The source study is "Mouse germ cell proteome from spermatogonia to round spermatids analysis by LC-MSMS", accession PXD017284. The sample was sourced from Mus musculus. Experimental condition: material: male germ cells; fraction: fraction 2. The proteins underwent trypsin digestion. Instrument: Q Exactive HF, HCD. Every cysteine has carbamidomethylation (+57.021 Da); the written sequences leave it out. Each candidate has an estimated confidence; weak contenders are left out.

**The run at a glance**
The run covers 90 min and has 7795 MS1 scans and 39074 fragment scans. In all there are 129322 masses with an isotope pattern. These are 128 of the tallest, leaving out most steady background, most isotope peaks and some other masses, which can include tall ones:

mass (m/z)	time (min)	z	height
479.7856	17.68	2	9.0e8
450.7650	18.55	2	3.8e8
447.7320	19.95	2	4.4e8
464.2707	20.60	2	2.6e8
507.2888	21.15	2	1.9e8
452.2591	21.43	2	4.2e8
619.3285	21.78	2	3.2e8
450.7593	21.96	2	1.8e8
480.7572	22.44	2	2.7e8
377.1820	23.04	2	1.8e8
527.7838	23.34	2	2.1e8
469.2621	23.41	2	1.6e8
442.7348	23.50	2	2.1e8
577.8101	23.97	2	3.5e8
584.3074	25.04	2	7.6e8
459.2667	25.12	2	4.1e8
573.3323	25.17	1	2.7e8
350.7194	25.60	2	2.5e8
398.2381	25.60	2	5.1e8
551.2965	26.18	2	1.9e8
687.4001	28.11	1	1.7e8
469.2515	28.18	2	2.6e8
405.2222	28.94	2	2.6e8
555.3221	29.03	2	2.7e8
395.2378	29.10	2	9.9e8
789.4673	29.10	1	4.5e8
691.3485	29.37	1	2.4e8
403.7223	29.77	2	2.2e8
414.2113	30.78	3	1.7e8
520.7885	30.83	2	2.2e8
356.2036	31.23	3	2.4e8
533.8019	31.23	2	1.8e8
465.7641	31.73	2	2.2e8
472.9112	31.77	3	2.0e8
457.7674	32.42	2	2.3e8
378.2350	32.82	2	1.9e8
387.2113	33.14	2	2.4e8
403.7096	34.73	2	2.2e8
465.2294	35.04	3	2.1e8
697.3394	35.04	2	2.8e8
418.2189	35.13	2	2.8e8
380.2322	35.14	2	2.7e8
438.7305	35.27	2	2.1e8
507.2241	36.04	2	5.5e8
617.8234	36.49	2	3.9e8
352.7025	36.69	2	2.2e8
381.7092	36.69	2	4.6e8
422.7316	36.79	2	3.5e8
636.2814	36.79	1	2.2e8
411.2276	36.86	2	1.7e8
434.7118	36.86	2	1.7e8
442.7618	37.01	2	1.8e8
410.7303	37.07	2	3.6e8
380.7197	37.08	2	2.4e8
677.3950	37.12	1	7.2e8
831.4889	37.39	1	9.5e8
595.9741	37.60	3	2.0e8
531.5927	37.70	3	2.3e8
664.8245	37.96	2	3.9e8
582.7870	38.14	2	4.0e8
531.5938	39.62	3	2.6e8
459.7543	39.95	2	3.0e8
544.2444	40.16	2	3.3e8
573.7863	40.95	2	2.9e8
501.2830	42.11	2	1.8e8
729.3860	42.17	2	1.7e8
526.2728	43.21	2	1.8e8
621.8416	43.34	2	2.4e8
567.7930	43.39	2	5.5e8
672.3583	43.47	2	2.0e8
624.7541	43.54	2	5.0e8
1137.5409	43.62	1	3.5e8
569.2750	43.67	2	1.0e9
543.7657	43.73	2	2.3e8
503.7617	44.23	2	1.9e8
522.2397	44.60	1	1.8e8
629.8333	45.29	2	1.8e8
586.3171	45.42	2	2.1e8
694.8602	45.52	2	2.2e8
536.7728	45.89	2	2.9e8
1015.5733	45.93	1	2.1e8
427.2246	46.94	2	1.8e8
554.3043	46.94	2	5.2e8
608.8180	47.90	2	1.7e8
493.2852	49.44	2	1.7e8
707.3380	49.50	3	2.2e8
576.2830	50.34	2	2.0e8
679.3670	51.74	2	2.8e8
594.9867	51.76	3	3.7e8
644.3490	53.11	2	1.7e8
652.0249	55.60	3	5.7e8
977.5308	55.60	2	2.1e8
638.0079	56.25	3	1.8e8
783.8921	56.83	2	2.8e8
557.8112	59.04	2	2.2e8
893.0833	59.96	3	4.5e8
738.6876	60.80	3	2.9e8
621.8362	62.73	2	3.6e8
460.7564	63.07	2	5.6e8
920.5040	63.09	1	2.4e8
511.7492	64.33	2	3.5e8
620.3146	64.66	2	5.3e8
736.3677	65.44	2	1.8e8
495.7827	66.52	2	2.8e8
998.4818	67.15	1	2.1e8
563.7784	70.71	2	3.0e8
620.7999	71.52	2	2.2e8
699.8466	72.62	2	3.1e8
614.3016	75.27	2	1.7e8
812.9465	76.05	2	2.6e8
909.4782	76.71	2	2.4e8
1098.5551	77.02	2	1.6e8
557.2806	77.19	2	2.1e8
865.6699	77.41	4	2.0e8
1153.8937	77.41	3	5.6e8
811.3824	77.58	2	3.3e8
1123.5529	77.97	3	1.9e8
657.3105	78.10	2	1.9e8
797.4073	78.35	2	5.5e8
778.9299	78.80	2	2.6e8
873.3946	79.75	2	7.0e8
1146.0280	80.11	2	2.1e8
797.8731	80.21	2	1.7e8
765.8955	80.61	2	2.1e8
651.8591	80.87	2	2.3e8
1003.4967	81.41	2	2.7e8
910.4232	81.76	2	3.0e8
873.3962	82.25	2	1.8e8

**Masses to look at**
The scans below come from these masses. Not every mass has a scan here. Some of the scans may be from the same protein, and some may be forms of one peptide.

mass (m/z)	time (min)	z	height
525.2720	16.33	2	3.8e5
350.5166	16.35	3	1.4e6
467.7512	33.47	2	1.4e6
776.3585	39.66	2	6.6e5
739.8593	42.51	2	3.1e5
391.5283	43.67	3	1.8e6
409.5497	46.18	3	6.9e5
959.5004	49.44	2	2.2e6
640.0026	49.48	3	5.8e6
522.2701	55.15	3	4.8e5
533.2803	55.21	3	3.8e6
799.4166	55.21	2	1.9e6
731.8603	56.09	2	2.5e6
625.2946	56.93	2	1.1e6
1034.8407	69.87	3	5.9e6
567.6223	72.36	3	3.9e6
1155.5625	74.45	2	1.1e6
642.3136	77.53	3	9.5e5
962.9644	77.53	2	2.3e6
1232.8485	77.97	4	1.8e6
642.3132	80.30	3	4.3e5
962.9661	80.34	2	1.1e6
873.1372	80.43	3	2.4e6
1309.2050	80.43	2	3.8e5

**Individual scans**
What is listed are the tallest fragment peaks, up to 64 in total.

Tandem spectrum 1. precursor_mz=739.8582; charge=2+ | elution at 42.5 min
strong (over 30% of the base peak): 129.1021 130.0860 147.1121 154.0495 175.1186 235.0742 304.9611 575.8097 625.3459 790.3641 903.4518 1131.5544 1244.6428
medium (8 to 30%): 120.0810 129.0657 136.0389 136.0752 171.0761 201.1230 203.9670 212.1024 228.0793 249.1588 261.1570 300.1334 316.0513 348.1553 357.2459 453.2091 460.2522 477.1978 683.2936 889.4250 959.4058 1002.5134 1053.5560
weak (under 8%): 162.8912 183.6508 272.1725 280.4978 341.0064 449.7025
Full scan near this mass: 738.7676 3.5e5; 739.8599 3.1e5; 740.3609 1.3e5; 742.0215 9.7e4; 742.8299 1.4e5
Call: SM(+15.99)IEVLNTDSTPR
Probability: 0.99
Source protein: Tetratricopeptide repeat domain 13 (Ttc13, A0A1L1SSC7)
Annotation: [(171.0761, "b(2)-CH4SO"), (175.1186, "y(1)"), (235.0742, "b(2)"), (272.1725, "y(2)"), (348.1553, "b(3)"), (460.2522, "y(4)"), (477.1978, "b(4)"), (790.3641, "y(7)"), (903.4518, "y(8)"), (1002.5134, "y(9)"), (1131.5544, "y(10)"), (1244.6428, "y(11)")]

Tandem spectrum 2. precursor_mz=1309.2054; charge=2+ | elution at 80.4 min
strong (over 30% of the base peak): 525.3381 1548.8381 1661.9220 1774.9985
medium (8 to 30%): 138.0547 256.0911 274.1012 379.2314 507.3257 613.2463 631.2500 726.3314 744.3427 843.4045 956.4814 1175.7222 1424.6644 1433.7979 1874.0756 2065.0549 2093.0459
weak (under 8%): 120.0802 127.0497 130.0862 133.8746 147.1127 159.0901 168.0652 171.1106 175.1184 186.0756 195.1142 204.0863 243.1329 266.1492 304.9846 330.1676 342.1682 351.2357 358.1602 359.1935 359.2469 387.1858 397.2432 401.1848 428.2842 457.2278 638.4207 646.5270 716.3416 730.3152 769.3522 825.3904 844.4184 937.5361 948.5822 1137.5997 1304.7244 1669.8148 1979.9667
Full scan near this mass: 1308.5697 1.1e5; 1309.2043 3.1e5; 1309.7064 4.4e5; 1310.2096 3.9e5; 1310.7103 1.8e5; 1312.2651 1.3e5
Call: GSEIEDLVLLDEEARPVNLPPALK
Probability: 0.99
Source protein: CDKN2A-interacting protein (Cdkn2aip, Q8BI72)
Annotation: [(127.0497, "b(2)-H2O"), (130.0862, "y(1)-NH3"), (147.1127, "y(1)"), (243.1329, "EI internal"), (256.0911, "b(3)-H2O"), (266.1492, "PPA internal"), (274.1012, "b(3)"), (358.1602, "IED internal"), (359.1935, "a(4)"), (379.2314, "LPPA internal"), (387.1858, "b(4)"), (428.2842, "y(4)"), (457.2278, "EDLV internal"), (525.3381, "y(5)"), (613.2463, "b(6)-H2O"), (631.2500, "b(6)"), (638.4207, "y(6)"), (716.3416, "a(7)"), (726.3314, "b(7)-H2O"), (744.3427, "b(7)"), (825.3904, "b(8)-H2O"), (843.4045, "b(8)"), (937.5361, "y(17)++"), (948.5822, "y(9)"), (956.4814, "b(9)"), (1175.7222, "y(11)"), (1424.6644, "b(13)-H2O"), (1433.7979, "y(13)"), (1548.8381, "y(14)"), (1661.9220, "y(15)"), (1669.8148, "b(15)"), (1774.9985, "y(16)"), (1874.0756, "y(17)"), (1979.9667, "b(18)"), (2093.0459, "b(19)")]

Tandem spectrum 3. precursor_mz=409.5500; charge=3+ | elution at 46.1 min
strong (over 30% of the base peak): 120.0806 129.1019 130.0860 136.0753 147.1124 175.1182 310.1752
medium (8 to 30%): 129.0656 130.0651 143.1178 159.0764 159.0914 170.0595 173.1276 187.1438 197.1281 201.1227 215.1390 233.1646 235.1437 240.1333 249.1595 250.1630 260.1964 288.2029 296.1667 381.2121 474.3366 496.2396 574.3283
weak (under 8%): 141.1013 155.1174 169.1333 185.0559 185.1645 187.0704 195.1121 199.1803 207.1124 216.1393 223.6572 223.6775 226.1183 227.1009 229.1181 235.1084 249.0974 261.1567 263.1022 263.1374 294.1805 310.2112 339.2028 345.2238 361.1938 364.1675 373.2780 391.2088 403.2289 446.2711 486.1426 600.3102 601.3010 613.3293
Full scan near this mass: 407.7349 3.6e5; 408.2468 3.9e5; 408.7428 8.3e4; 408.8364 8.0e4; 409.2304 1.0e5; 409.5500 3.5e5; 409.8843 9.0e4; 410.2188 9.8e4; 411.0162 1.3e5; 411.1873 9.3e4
Call: QKVDFIDAYK
Probability: 0.90
Source protein: Tetratricopeptide repeat domain 13 (Ttc13, A0A1L1SSC7)
Annotation: [(120.0806, "b(2)-H2O++"), (129.1019, "y(1)-H2O"), (130.0860, "y(1)-NH3"), (136.0753, "imm Y"), (147.1124, "y(1)"), (159.0764, "DA-CO internal"), (187.0704, "DA internal"), (201.1227, "ID-CO internal"), (207.1124, "AY-CO internal"), (229.1181, "ID internal"), (235.1084, "AY internal"), (240.1333, "b(2)-NH3"), (263.1022, "DF internal"), (310.1752, "y(2)"), (339.2028, "b(3)-NH3"), (381.2121, "y(3)"), (496.2396, "y(4)"), (600.3102, "b(5)-H2O"), (601.3010, "b(5)-NH3")]

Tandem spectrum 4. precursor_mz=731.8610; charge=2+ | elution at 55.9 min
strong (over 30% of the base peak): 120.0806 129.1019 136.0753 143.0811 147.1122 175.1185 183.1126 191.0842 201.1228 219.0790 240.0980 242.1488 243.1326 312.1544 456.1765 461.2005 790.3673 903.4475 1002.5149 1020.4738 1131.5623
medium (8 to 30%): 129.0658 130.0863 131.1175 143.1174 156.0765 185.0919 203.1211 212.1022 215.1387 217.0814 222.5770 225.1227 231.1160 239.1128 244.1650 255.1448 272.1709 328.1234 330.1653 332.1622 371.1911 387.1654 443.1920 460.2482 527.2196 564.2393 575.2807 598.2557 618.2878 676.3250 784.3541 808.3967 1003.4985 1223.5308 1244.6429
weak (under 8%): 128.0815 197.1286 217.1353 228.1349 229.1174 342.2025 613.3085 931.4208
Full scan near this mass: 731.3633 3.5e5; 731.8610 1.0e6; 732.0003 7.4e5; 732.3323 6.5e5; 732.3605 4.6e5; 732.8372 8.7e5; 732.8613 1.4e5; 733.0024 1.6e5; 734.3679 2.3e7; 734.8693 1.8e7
Relative to scan 1, the neutral mass is about 15.99 Da lighter. Shared peaks include scan 1's y(1), y(2), y(4), y(7), y(8), y(9), y(10) and y(11). Shifted by that mass: that scan's b(2) to 219.0790, b(3) to 332.1622, b(4) to 461.2005.
Call: SMIEVLNTDSTPR
Probability: 0.99
Source protein: Tetratricopeptide repeat domain 13 (Ttc13, A0A1L1SSC7)
Annotation: [(175.1185, "y(1)"), (191.0842, "a(2)"), (219.0790, "b(2)"), (255.1448, "y(2)-NH3"), (272.1709, "y(2)"), (332.1622, "b(3)"), (342.2025, "IEV internal"), (443.1920, "b(4)-H2O"), (460.2482, "y(4)"), (461.2005, "b(4)"), (575.2807, "y(5)"), (676.3250, "y(6)"), (790.3673, "y(7)"), (903.4475, "y(8)"), (1002.5149, "y(9)"), (1131.5623, "y(10)"), (1244.6429, "y(11)")]
Likely also present: LQEYFSVAAGAGDH, 2+, precursor 732.84. Ions: y(1) 156.0765, b(2) 242.1488, y(3) 328.1234, b(3) 371.1911, y(6) 527.2196, y(7) 598.2557, y(9) 784.3541, y(10) 931.4208, y(12) 1223.5308

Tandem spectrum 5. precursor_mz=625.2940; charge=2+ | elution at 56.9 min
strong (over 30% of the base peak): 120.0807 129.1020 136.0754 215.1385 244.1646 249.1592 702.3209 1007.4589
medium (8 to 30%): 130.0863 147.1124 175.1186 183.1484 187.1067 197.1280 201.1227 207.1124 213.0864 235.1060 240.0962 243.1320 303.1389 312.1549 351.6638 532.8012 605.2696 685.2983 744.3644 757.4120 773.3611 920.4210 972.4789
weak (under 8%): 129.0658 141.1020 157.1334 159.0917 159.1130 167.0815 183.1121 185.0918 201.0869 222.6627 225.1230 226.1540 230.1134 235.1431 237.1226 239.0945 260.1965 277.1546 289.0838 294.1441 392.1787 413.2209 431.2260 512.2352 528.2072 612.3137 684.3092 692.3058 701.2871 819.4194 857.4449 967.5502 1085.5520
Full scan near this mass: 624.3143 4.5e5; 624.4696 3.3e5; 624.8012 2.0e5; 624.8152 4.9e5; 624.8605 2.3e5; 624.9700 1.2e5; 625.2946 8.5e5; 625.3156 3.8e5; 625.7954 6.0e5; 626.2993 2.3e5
Call: ELSFAPPMSDR
Probability: 0.99
Source protein: Paired amphipathic helix protein Sin3b (Sin3b, Q62141)
Annotation: [(120.0807, "imm F"), (175.1186, "y(1)"), (215.1385, "a(2)"), (225.1230, "b(2)-H2O"), (243.1320, "b(2)"), (303.1389, "y(5)++"), (312.1549, "b(3)-H2O"), (351.6638, "y(6)++"), (528.2072, "PPMSD internal"), (605.2696, "y(5)"), (684.3092, "y(6)-H2O"), (685.2983, "y(6)-NH3"), (702.3209, "y(6)"), (773.3611, "y(7)"), (920.4210, "y(8)"), (1007.4589, "y(9)")]

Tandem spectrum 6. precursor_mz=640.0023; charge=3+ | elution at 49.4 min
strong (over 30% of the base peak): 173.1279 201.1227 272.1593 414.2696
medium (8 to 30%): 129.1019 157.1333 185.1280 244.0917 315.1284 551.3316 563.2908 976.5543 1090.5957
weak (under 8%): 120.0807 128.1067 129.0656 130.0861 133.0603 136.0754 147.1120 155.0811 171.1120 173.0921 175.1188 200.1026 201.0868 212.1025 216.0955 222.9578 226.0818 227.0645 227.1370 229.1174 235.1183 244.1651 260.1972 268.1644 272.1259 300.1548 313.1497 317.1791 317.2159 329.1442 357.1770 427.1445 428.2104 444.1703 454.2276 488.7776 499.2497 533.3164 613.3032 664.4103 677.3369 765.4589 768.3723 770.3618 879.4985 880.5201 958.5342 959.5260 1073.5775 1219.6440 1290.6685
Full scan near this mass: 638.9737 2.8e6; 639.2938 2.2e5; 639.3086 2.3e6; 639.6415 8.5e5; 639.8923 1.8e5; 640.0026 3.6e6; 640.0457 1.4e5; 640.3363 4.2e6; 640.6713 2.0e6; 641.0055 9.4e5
Call: SLALDQAENPNTIHPGLK
Probability: 0.99
Source protein: Meiosis initiator protein (Meiosin, A0A5K7RLP0)
Annotation: [(129.1019, "y(1)-H2O"), (130.0861, "y(1)-NH3"), (147.1120, "y(1)"), (155.0811, "PG internal"), (157.1333, "LA-CO internal"), (171.1120, "GL internal"), (173.0921, "AE-CO internal"), (173.1279, "a(2)"), (185.1280, "LA internal"), (200.1026, "QA internal"), (201.0868, "AE internal"), (201.1227, "b(2)"), (212.1025, "NP internal"), (216.0955, "NT internal"), (229.1174, "LD internal"), (235.1183, "HP internal"), (244.0917, "DQ internal"), (244.1651, "a(3)"), (260.1972, "y(2)"), (268.1644, "PGL internal"), (272.1593, "b(3)"), (300.1548, "ALD internal"), (313.1497, "PNT internal"), (315.1284, "DQA internal"), (317.2159, "y(3)"), (329.1442, "QAE internal"), (357.1770, "LDQ internal"), (414.2696, "y(4)"), (428.2104, "ALDQ internal"), (444.1703, "DQAE internal"), (488.7776, "y(9)++"), (551.3316, "y(5)"), (563.2908, "PNTIH internal"), (664.4103, "y(6)"), (765.4589, "y(7)"), (879.4985, "y(8)"), (958.5342, "y(9)-H2O"), (959.5260, "y(9)-NH3"), (976.5543, "y(9)"), (1073.5775, "y(10)-NH3"), (1090.5957, "y(10)"), (1219.6440, "y(11)"), (1290.6685, "y(12)")]

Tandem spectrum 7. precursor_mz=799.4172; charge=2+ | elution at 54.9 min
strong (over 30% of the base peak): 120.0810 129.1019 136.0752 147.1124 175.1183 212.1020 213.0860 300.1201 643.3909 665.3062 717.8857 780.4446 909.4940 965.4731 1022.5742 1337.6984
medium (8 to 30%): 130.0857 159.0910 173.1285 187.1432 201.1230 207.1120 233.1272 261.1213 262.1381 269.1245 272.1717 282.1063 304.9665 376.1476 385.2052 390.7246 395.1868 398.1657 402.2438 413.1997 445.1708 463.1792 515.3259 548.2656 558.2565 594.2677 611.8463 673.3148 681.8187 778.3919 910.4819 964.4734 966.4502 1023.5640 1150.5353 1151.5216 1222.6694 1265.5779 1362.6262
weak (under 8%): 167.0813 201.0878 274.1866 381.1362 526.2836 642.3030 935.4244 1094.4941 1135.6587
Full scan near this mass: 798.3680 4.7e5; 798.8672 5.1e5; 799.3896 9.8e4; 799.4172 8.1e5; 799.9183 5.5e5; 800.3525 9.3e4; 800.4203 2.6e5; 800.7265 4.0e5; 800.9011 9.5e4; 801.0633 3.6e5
Call: YPDSILEHQIQVR
Probability: 0.99
Source protein: DNA replication licensing factor MCM4 (Mcm4, P49717)
Annotation: [(136.0752, "imm Y"), (173.1285, "SI-CO internal"), (175.1183, "y(1)"), (201.1230, "SI internal"), (213.0860, "PD internal"), (233.1272, "a(2)"), (261.1213, "b(2)"), (274.1866, "y(2)"), (282.1063, "PDS-H2O internal"), (300.1201, "PDS internal"), (376.1476, "b(3)"), (390.7246, "y(6)++"), (402.2438, "y(3)"), (413.1997, "PDSI internal"), (445.1708, "b(4)-H2O"), (463.1792, "b(4)"), (515.3259, "y(4)"), (526.2836, "PDSIL internal"), (558.2565, "b(5)-H2O"), (611.8463, "y(10)++"), (643.3909, "y(5)"), (717.8857, "y(12)++"), (780.4446, "y(6)"), (909.4940, "y(7)"), (1022.5742, "y(8)"), (1135.6587, "y(9)"), (1222.6694, "y(10)"), (1337.6984, "y(11)")]

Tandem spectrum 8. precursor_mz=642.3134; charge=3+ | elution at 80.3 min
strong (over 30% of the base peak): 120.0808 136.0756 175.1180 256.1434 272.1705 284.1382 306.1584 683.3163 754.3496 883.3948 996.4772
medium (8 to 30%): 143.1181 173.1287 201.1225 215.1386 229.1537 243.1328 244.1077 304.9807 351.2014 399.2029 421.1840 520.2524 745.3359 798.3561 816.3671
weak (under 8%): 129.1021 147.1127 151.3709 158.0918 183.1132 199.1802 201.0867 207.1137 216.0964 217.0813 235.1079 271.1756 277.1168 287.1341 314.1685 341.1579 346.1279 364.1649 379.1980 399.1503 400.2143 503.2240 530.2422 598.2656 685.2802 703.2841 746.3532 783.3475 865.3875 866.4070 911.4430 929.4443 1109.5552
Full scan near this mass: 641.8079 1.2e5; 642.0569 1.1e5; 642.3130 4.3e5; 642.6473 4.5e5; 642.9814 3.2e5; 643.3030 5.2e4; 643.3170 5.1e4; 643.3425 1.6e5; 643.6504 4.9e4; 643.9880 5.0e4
Call: LSEEASQALIEAYVN(+0.98)MR
Probability: 0.99
Source protein: DNA replication licensing factor MCM4 (Mcm4, P49717)
Annotation: [(136.0756, "imm Y"), (158.0918, "y(1)-NH3"), (173.1287, "a(2)"), (175.1180, "y(1)"), (183.1132, "b(2)-H2O"), (201.0867, "EA internal"), (201.1225, "b(2)"), (207.1137, "AY-CO internal"), (215.1386, "IE-CO internal"), (216.0964, "SQ internal"), (217.0813, "SE internal"), (235.1079, "AY internal"), (243.1328, "IE internal"), (287.1341, "ASQ internal"), (306.1584, "y(2)"), (314.1685, "IEA internal"), (400.2143, "SQAL internal"), (421.1840, "y(3)"), (503.2240, "y(4)-NH3"), (520.2524, "y(4)"), (530.2422, "b(5)"), (683.3163, "y(5)"), (745.3359, "b(7)"), (754.3496, "y(6)"), (798.3561, "b(8)-H2O"), (816.3671, "b(8)"), (865.3875, "y(7)-H2O"), (883.3948, "y(7)"), (911.4430, "b(9)-H2O"), (929.4443, "b(9)"), (996.4772, "y(8)"), (1109.5552, "y(9)")]

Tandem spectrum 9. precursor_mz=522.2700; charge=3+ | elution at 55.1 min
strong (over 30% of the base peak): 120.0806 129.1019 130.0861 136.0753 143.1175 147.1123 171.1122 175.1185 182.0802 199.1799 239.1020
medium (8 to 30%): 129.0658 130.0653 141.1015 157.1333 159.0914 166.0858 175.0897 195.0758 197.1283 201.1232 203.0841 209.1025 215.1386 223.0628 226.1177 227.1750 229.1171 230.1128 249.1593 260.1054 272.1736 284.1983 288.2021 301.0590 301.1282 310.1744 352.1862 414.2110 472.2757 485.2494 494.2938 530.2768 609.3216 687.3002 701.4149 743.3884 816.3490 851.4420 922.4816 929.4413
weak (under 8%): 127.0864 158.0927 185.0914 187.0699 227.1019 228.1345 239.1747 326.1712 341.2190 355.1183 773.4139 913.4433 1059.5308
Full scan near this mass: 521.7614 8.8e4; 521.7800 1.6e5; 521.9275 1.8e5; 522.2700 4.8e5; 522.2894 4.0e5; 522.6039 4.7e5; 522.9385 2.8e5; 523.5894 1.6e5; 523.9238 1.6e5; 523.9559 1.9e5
Call: TQLYHAEIDALYK
Probability: 0.99
Source protein: Tetratricopeptide repeat domain 13 (Ttc13, A0A1L1SSC7)
Annotation: [(129.1019, "y(1)-H2O"), (130.0861, "y(1)-NH3"), (136.0753, "imm Y"), (147.1123, "y(1)"), (230.1128, "b(2)"), (310.1744, "y(2)"), (326.1712, "b(3)-NH3"), (414.2110, "LYH internal"), (485.2494, "LYHA internal"), (494.2938, "y(4)"), (530.2768, "y(9)++"), (609.3216, "y(5)"), (851.4420, "y(7)"), (922.4816, "y(8)"), (1059.5308, "y(9)")]

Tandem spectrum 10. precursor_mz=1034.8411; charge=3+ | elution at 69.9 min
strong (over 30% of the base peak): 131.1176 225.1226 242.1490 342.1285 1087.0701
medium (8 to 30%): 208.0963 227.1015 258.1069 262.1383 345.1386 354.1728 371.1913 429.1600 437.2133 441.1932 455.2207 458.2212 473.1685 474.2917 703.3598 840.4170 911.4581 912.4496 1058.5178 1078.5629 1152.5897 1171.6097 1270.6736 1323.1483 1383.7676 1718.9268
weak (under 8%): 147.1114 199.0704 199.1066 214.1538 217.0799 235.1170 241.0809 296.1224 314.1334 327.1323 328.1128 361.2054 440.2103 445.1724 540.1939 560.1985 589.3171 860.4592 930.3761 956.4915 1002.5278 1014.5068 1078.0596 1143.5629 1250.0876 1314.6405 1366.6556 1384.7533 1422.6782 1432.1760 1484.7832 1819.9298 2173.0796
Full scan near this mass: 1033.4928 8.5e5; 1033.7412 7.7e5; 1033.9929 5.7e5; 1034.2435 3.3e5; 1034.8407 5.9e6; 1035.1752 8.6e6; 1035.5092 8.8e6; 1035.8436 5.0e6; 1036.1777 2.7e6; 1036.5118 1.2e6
Call: LQESPEDMPAGQTPHTIVLFAHNDLVDK
Probability: 0.99
Source protein: DNA replication licensing factor MCM4 (Mcm4, P49717)
Annotation: [(147.1114, "y(1)"), (199.0704, "ES-H2O internal"), (199.1066, "TP internal"), (214.1538, "a(2)"), (217.0799, "ES internal"), (225.1226, "b(2)-NH3"), (227.1015, "PE internal"), (235.1170, "PH internal"), (242.1490, "b(2)"), (258.1069, "QE internal"), (262.1383, "y(2)"), (296.1224, "ESP-H2O internal"), (314.1334, "ESP internal"), (342.1285, "PED internal"), (345.1386, "QES internal"), (354.1728, "PAGQ internal"), (361.2054, "y(3)"), (371.1913, "b(3)"), (429.1600, "SPED internal"), (437.2133, "TPHT internal"), (440.2103, "b(4)-H2O"), (441.1932, "b(4)-NH3"), (455.2207, "PAGQT internal"), (458.2212, "b(4)"), (473.1685, "PEDM internal"), (474.2917, "y(4)"), (589.3171, "y(5)"), (703.3598, "y(6)"), (840.4170, "y(7)"), (911.4581, "y(8)"), (930.3761, "b(8)"), (1058.5178, "y(9)"), (1078.0596, "y(20)-H2O++"), (1078.5629, "y(20)-NH3++"), (1087.0701, "y(20)++"), (1152.5897, "y(21)++"), (1171.6097, "y(10)"), (1270.6736, "y(11)"), (1314.6405, "y(24)-NH3++"), (1323.1483, "y(24)++"), (1366.6556, "y(25)++"), (1383.7676, "y(12)"), (1422.6782, "y(26)-NH3++"), (1484.7832, "y(13)"), (1718.9268, "y(15)")]

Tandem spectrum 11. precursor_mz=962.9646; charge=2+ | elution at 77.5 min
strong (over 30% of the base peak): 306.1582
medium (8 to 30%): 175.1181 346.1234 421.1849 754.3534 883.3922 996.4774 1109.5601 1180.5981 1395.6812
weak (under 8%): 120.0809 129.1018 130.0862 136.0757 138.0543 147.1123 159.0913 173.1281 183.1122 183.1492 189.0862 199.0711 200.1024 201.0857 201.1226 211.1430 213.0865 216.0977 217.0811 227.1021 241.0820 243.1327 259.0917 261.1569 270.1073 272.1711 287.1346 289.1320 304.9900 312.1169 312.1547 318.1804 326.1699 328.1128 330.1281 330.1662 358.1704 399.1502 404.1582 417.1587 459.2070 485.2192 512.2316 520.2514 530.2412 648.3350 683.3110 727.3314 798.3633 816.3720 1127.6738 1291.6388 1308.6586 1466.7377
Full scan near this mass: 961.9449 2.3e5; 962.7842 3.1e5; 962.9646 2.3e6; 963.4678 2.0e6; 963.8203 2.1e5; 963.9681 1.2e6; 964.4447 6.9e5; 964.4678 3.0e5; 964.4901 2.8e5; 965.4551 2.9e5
The same neutral mass as scan 8, in a different charge state, but 3 min earlier. Shared peaks include scan 8's y(2), y(3), y(4), y(5), y(6), y(7), y(8) and y(9).
Call: LSEEASQALIEAYVN(+0.98)MR
Probability: 0.99
Source protein: DNA replication licensing factor MCM4 (Mcm4, P49717)
Annotation: [(136.0757, "imm Y"), (173.1281, "a(2)"), (175.1181, "y(1)"), (183.1122, "b(2)-H2O"), (189.0862, "SE-CO internal"), (199.0711, "SE-H2O internal"), (200.1024, "QA internal"), (201.0857, "EA internal"), (201.1226, "b(2)"), (216.0977, "SQ internal"), (217.0811, "SE internal"), (241.0820, "EE-H2O internal"), (243.1327, "IE internal"), (259.0917, "EE internal"), (287.1346, "ASQ internal"), (289.1320, "y(2)-NH3"), (306.1582, "y(2)"), (312.1169, "EEA-H2O internal"), (312.1547, "b(3)-H2O"), (328.1128, "SEE-H2O internal"), (330.1281, "EEA internal"), (330.1662, "b(3)"), (346.1234, "SEE internal"), (358.1704, "ASQA internal"), (404.1582, "y(3)-NH3"), (417.1587, "SEEA internal"), (421.1849, "y(3)"), (459.2070, "b(4)"), (512.2316, "b(5)-H2O"), (520.2514, "y(4)"), (530.2412, "b(5)"), (683.3110, "y(5)"), (727.3314, "b(7)-H2O"), (754.3534, "y(6)"), (798.3633, "b(8)-H2O"), (816.3720, "b(8)"), (883.3922, "y(7)"), (996.4774, "y(8)"), (1109.5601, "y(9)"), (1180.5981, "y(10)"), (1291.6388, "y(11)-NH3"), (1308.6586, "y(11)"), (1395.6812, "y(12)"), (1466.7377, "y(13)")]

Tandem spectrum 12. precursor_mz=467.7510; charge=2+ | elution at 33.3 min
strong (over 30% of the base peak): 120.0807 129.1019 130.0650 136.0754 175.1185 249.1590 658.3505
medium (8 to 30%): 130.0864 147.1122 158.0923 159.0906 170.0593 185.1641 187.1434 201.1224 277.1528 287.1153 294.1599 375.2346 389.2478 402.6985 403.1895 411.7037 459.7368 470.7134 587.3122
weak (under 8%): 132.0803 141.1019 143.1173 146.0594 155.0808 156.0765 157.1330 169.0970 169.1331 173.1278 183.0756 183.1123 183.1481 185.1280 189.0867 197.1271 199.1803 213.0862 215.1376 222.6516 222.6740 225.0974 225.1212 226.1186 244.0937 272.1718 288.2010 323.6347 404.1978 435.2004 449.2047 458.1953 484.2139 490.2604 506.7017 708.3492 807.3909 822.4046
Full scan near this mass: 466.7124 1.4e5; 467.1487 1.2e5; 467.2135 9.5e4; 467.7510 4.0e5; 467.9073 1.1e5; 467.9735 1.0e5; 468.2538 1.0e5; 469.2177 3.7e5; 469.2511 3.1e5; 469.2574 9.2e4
Call: YIAPDSIR
Probability: 0.99
Source protein: Nucleoside diphosphate kinase 6 (Nme6, O88425)
Annotation: [(136.0754, "imm Y"), (141.1019, "AP-CO internal"), (157.1330, "IA-CO internal"), (158.0923, "y(1)-NH3"), (169.0970, "AP internal"), (173.1278, "SI-CO internal"), (175.1185, "y(1)"), (183.1123, "SI-H2O internal"), (185.1280, "IA internal"), (201.1224, "SI internal"), (213.0862, "PD internal"), (249.1590, "a(2)"), (277.1528, "b(2)"), (288.2010, "y(2)"), (294.1599, "y(5)++"), (375.2346, "y(3)"), (490.2604, "y(4)"), (587.3122, "y(5)"), (658.3505, "y(6)")]

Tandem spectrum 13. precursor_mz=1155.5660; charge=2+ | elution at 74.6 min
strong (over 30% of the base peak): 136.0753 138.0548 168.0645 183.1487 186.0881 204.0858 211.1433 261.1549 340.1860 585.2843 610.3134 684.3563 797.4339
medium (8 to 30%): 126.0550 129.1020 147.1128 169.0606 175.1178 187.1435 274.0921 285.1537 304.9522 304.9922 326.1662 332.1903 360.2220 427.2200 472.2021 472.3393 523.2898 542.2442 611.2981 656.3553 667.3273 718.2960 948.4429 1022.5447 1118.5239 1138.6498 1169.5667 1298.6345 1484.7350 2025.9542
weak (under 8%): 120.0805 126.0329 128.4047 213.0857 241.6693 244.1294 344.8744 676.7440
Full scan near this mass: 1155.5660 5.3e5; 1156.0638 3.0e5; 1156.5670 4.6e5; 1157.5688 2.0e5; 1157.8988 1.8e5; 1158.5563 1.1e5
Call: GQVPLESDSVEFNNAISYVNK
Probability: 0.99
Source protein: Paired amphipathic helix protein Sin3b (Sin3b, Q62141)
Annotation: [(120.0805, "imm F"), (129.1020, "y(1)-H2O"), (136.0753, "imm Y"), (147.1128, "y(1)"), (169.0606, "b(2)-NH3"), (186.0881, "b(2)"), (244.1294, "y(2)-NH3"), (261.1549, "y(2)"), (285.1537, "b(3)"), (340.1860, "PLE internal"), (360.2220, "y(3)"), (427.2200, "PLES internal"), (523.2898, "y(4)"), (542.2442, "PLESD internal"), (610.3134, "y(5)"), (1022.5447, "y(9)"), (1118.5239, "y(20)-NH3++"), (1298.6345, "y(11)"), (1484.7350, "y(13)"), (2025.9542, "y(18)")]

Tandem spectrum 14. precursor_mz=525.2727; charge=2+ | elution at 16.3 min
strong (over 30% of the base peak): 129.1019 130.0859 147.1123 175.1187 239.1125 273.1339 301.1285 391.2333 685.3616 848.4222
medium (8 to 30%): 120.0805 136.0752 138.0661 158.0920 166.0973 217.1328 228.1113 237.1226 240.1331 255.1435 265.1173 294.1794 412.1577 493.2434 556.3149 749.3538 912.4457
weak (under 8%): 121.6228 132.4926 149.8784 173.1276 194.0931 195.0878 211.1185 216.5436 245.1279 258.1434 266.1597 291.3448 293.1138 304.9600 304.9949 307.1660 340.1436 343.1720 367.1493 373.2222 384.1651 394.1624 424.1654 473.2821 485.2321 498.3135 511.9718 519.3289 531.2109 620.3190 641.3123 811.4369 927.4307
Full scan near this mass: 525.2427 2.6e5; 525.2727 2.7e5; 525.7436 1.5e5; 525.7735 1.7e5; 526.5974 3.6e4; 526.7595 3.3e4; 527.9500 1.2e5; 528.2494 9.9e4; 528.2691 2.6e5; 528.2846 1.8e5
Call: HTYEKPFK
Probability: 0.99
Source protein: Transcriptional repressor CTCFL (Ctcfl, A2APF3)
Annotation: [(120.0805, "imm F"), (129.1019, "y(1)-H2O"), (130.0859, "y(1)-NH3"), (136.0752, "imm Y"), (147.1123, "y(1)"), (211.1185, "a(2)"), (239.1125, "b(2)"), (294.1794, "y(2)"), (373.2222, "y(3)-H2O"), (384.1651, "b(3)-H2O"), (391.2333, "y(3)"), (394.1624, "TYE internal"), (519.3289, "y(4)"), (531.2109, "b(4)"), (641.3123, "b(5)-H2O"), (811.4369, "y(6)")]

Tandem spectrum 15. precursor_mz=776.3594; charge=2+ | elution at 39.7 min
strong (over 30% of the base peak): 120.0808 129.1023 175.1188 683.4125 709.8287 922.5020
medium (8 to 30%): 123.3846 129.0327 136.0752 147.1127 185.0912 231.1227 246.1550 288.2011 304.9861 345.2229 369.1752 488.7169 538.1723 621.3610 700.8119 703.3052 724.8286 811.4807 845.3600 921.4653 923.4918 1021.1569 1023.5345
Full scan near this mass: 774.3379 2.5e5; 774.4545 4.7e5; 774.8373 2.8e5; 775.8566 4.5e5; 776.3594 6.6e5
Call: none found

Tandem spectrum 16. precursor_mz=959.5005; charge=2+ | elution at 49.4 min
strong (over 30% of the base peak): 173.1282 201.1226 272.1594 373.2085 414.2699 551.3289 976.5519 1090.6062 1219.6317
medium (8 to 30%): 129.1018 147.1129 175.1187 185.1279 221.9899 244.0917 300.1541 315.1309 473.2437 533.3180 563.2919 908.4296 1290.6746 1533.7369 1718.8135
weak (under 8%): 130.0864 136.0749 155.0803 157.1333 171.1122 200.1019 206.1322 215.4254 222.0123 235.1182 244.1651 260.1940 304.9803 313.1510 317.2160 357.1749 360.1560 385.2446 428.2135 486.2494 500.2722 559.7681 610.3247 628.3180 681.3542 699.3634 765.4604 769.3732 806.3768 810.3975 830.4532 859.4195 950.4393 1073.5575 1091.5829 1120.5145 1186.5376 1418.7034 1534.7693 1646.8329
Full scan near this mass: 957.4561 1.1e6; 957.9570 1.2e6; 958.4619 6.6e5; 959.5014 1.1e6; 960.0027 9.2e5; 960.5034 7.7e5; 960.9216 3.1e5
Same neutral mass as scan 6, in a different charge state and at about the same time. The peaks in common include scan 6's y(3), y(4), y(5), y(7), y(9), y(10), y(11) and y(12).
Call: SLALDQAENPNTIHPGLK
Probability: 0.99
Source protein: Meiosis initiator protein (Meiosin, A0A5K7RLP0)
Annotation: [(129.1018, "y(1)-H2O"), (130.0864, "y(1)-NH3"), (147.1129, "y(1)"), (155.0803, "PG internal"), (157.1333, "LA-CO internal"), (171.1122, "GL internal"), (173.1282, "a(2)"), (185.1279, "LA internal"), (200.1019, "QA internal"), (201.1226, "b(2)"), (235.1182, "HP internal"), (244.0917, "DQ internal"), (244.1651, "a(3)"), (260.1940, "y(2)"), (272.1594, "b(3)"), (300.1541, "ALD internal"), (313.1510, "PNT internal"), (315.1309, "DQA internal"), (317.2160, "y(3)"), (357.1749, "LDQ internal"), (385.2446, "b(4)"), (414.2699, "y(4)"), (428.2135, "ALDQ internal"), (500.2722, "b(5)"), (551.3289, "y(5)"), (563.2919, "PNTIH internal"), (610.3247, "y(11)++"), (628.3180, "b(6)"), (681.3542, "b(7)-H2O"), (699.3634, "b(7)"), (765.4604, "y(7)"), (810.3975, "b(8)-H2O"), (976.5519, "y(9)"), (1073.5575, "y(10)-NH3"), (1090.6062, "y(10)"), (1219.6317, "y(11)"), (1290.6746, "y(12)"), (1533.7369, "y(14)"), (1646.8329, "y(15)")]

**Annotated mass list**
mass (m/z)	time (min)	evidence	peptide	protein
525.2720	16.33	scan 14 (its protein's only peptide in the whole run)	HTYEKPFK	Ctcfl (rests on one peptide)
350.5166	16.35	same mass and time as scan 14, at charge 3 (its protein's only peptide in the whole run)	HTYEKPFK	Ctcfl (rests on one peptide)
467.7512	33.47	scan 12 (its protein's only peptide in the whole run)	YIAPDSIR	Nme6 (rests on one peptide)
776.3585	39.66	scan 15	unknown	-
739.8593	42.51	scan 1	SM(+15.99)IEVLNTDSTPR	Ttc13
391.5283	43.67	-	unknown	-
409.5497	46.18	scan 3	QKVDFIDAYK	Ttc13
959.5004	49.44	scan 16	SLALDQAENPNTIHPGLK	Meiosin
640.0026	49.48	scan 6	SLALDQAENPNTIHPGLK	Meiosin
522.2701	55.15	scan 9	TQLYHAEIDALYK	Ttc13
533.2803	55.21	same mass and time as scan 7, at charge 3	YPDSILEHQIQVR	Mcm4
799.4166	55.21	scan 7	YPDSILEHQIQVR	Mcm4
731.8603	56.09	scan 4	SMIEVLNTDSTPR	Ttc13
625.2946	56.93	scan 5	ELSFAPPMSDR	Sin3b
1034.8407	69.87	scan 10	LQESPEDMPAGQTPHTIVLFAHNDLVDK	Mcm4
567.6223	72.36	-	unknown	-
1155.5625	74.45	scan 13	GQVPLESDSVEFNNAISYVNK	Sin3b
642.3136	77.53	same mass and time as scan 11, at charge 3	LSEEASQALIEAYVN(+0.98)MR	Mcm4
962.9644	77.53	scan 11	LSEEASQALIEAYVN(+0.98)MR	Mcm4
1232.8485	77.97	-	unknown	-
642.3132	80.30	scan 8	LSEEASQALIEAYVN(+0.98)MR	Mcm4
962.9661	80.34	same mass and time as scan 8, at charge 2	LSEEASQALIEAYVN(+0.98)MR	Mcm4
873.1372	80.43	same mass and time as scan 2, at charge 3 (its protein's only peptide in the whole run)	GSEIEDLVLLDEEARPVNLPPALK	Cdkn2aip (rests on one peptide)
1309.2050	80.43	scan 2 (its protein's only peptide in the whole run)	GSEIEDLVLLDEEARPVNLPPALK	Cdkn2aip (rests on one peptide)

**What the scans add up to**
- Scans 1, 3, 4 and 9: 3 peptides of Tetratricopeptide repeat domain 13 (Ttc13, A0A1L1SSC7). These scans cover residues 297-306, 699-711 and 827-839 of its 844 residues.
- Scans 5 and 13: 2 peptides of Paired amphipathic helix protein Sin3b (Sin3b, Q62141). These scans cover residues 143-163 and 361-371 of its 1098 residues.
- Scans 7, 8, 10 and 11: 3 peptides of DNA replication licensing factor MCM4 (Mcm4, P49717). These scans cover residues 248-260, 353-380 and 701-717 of its 862 residues.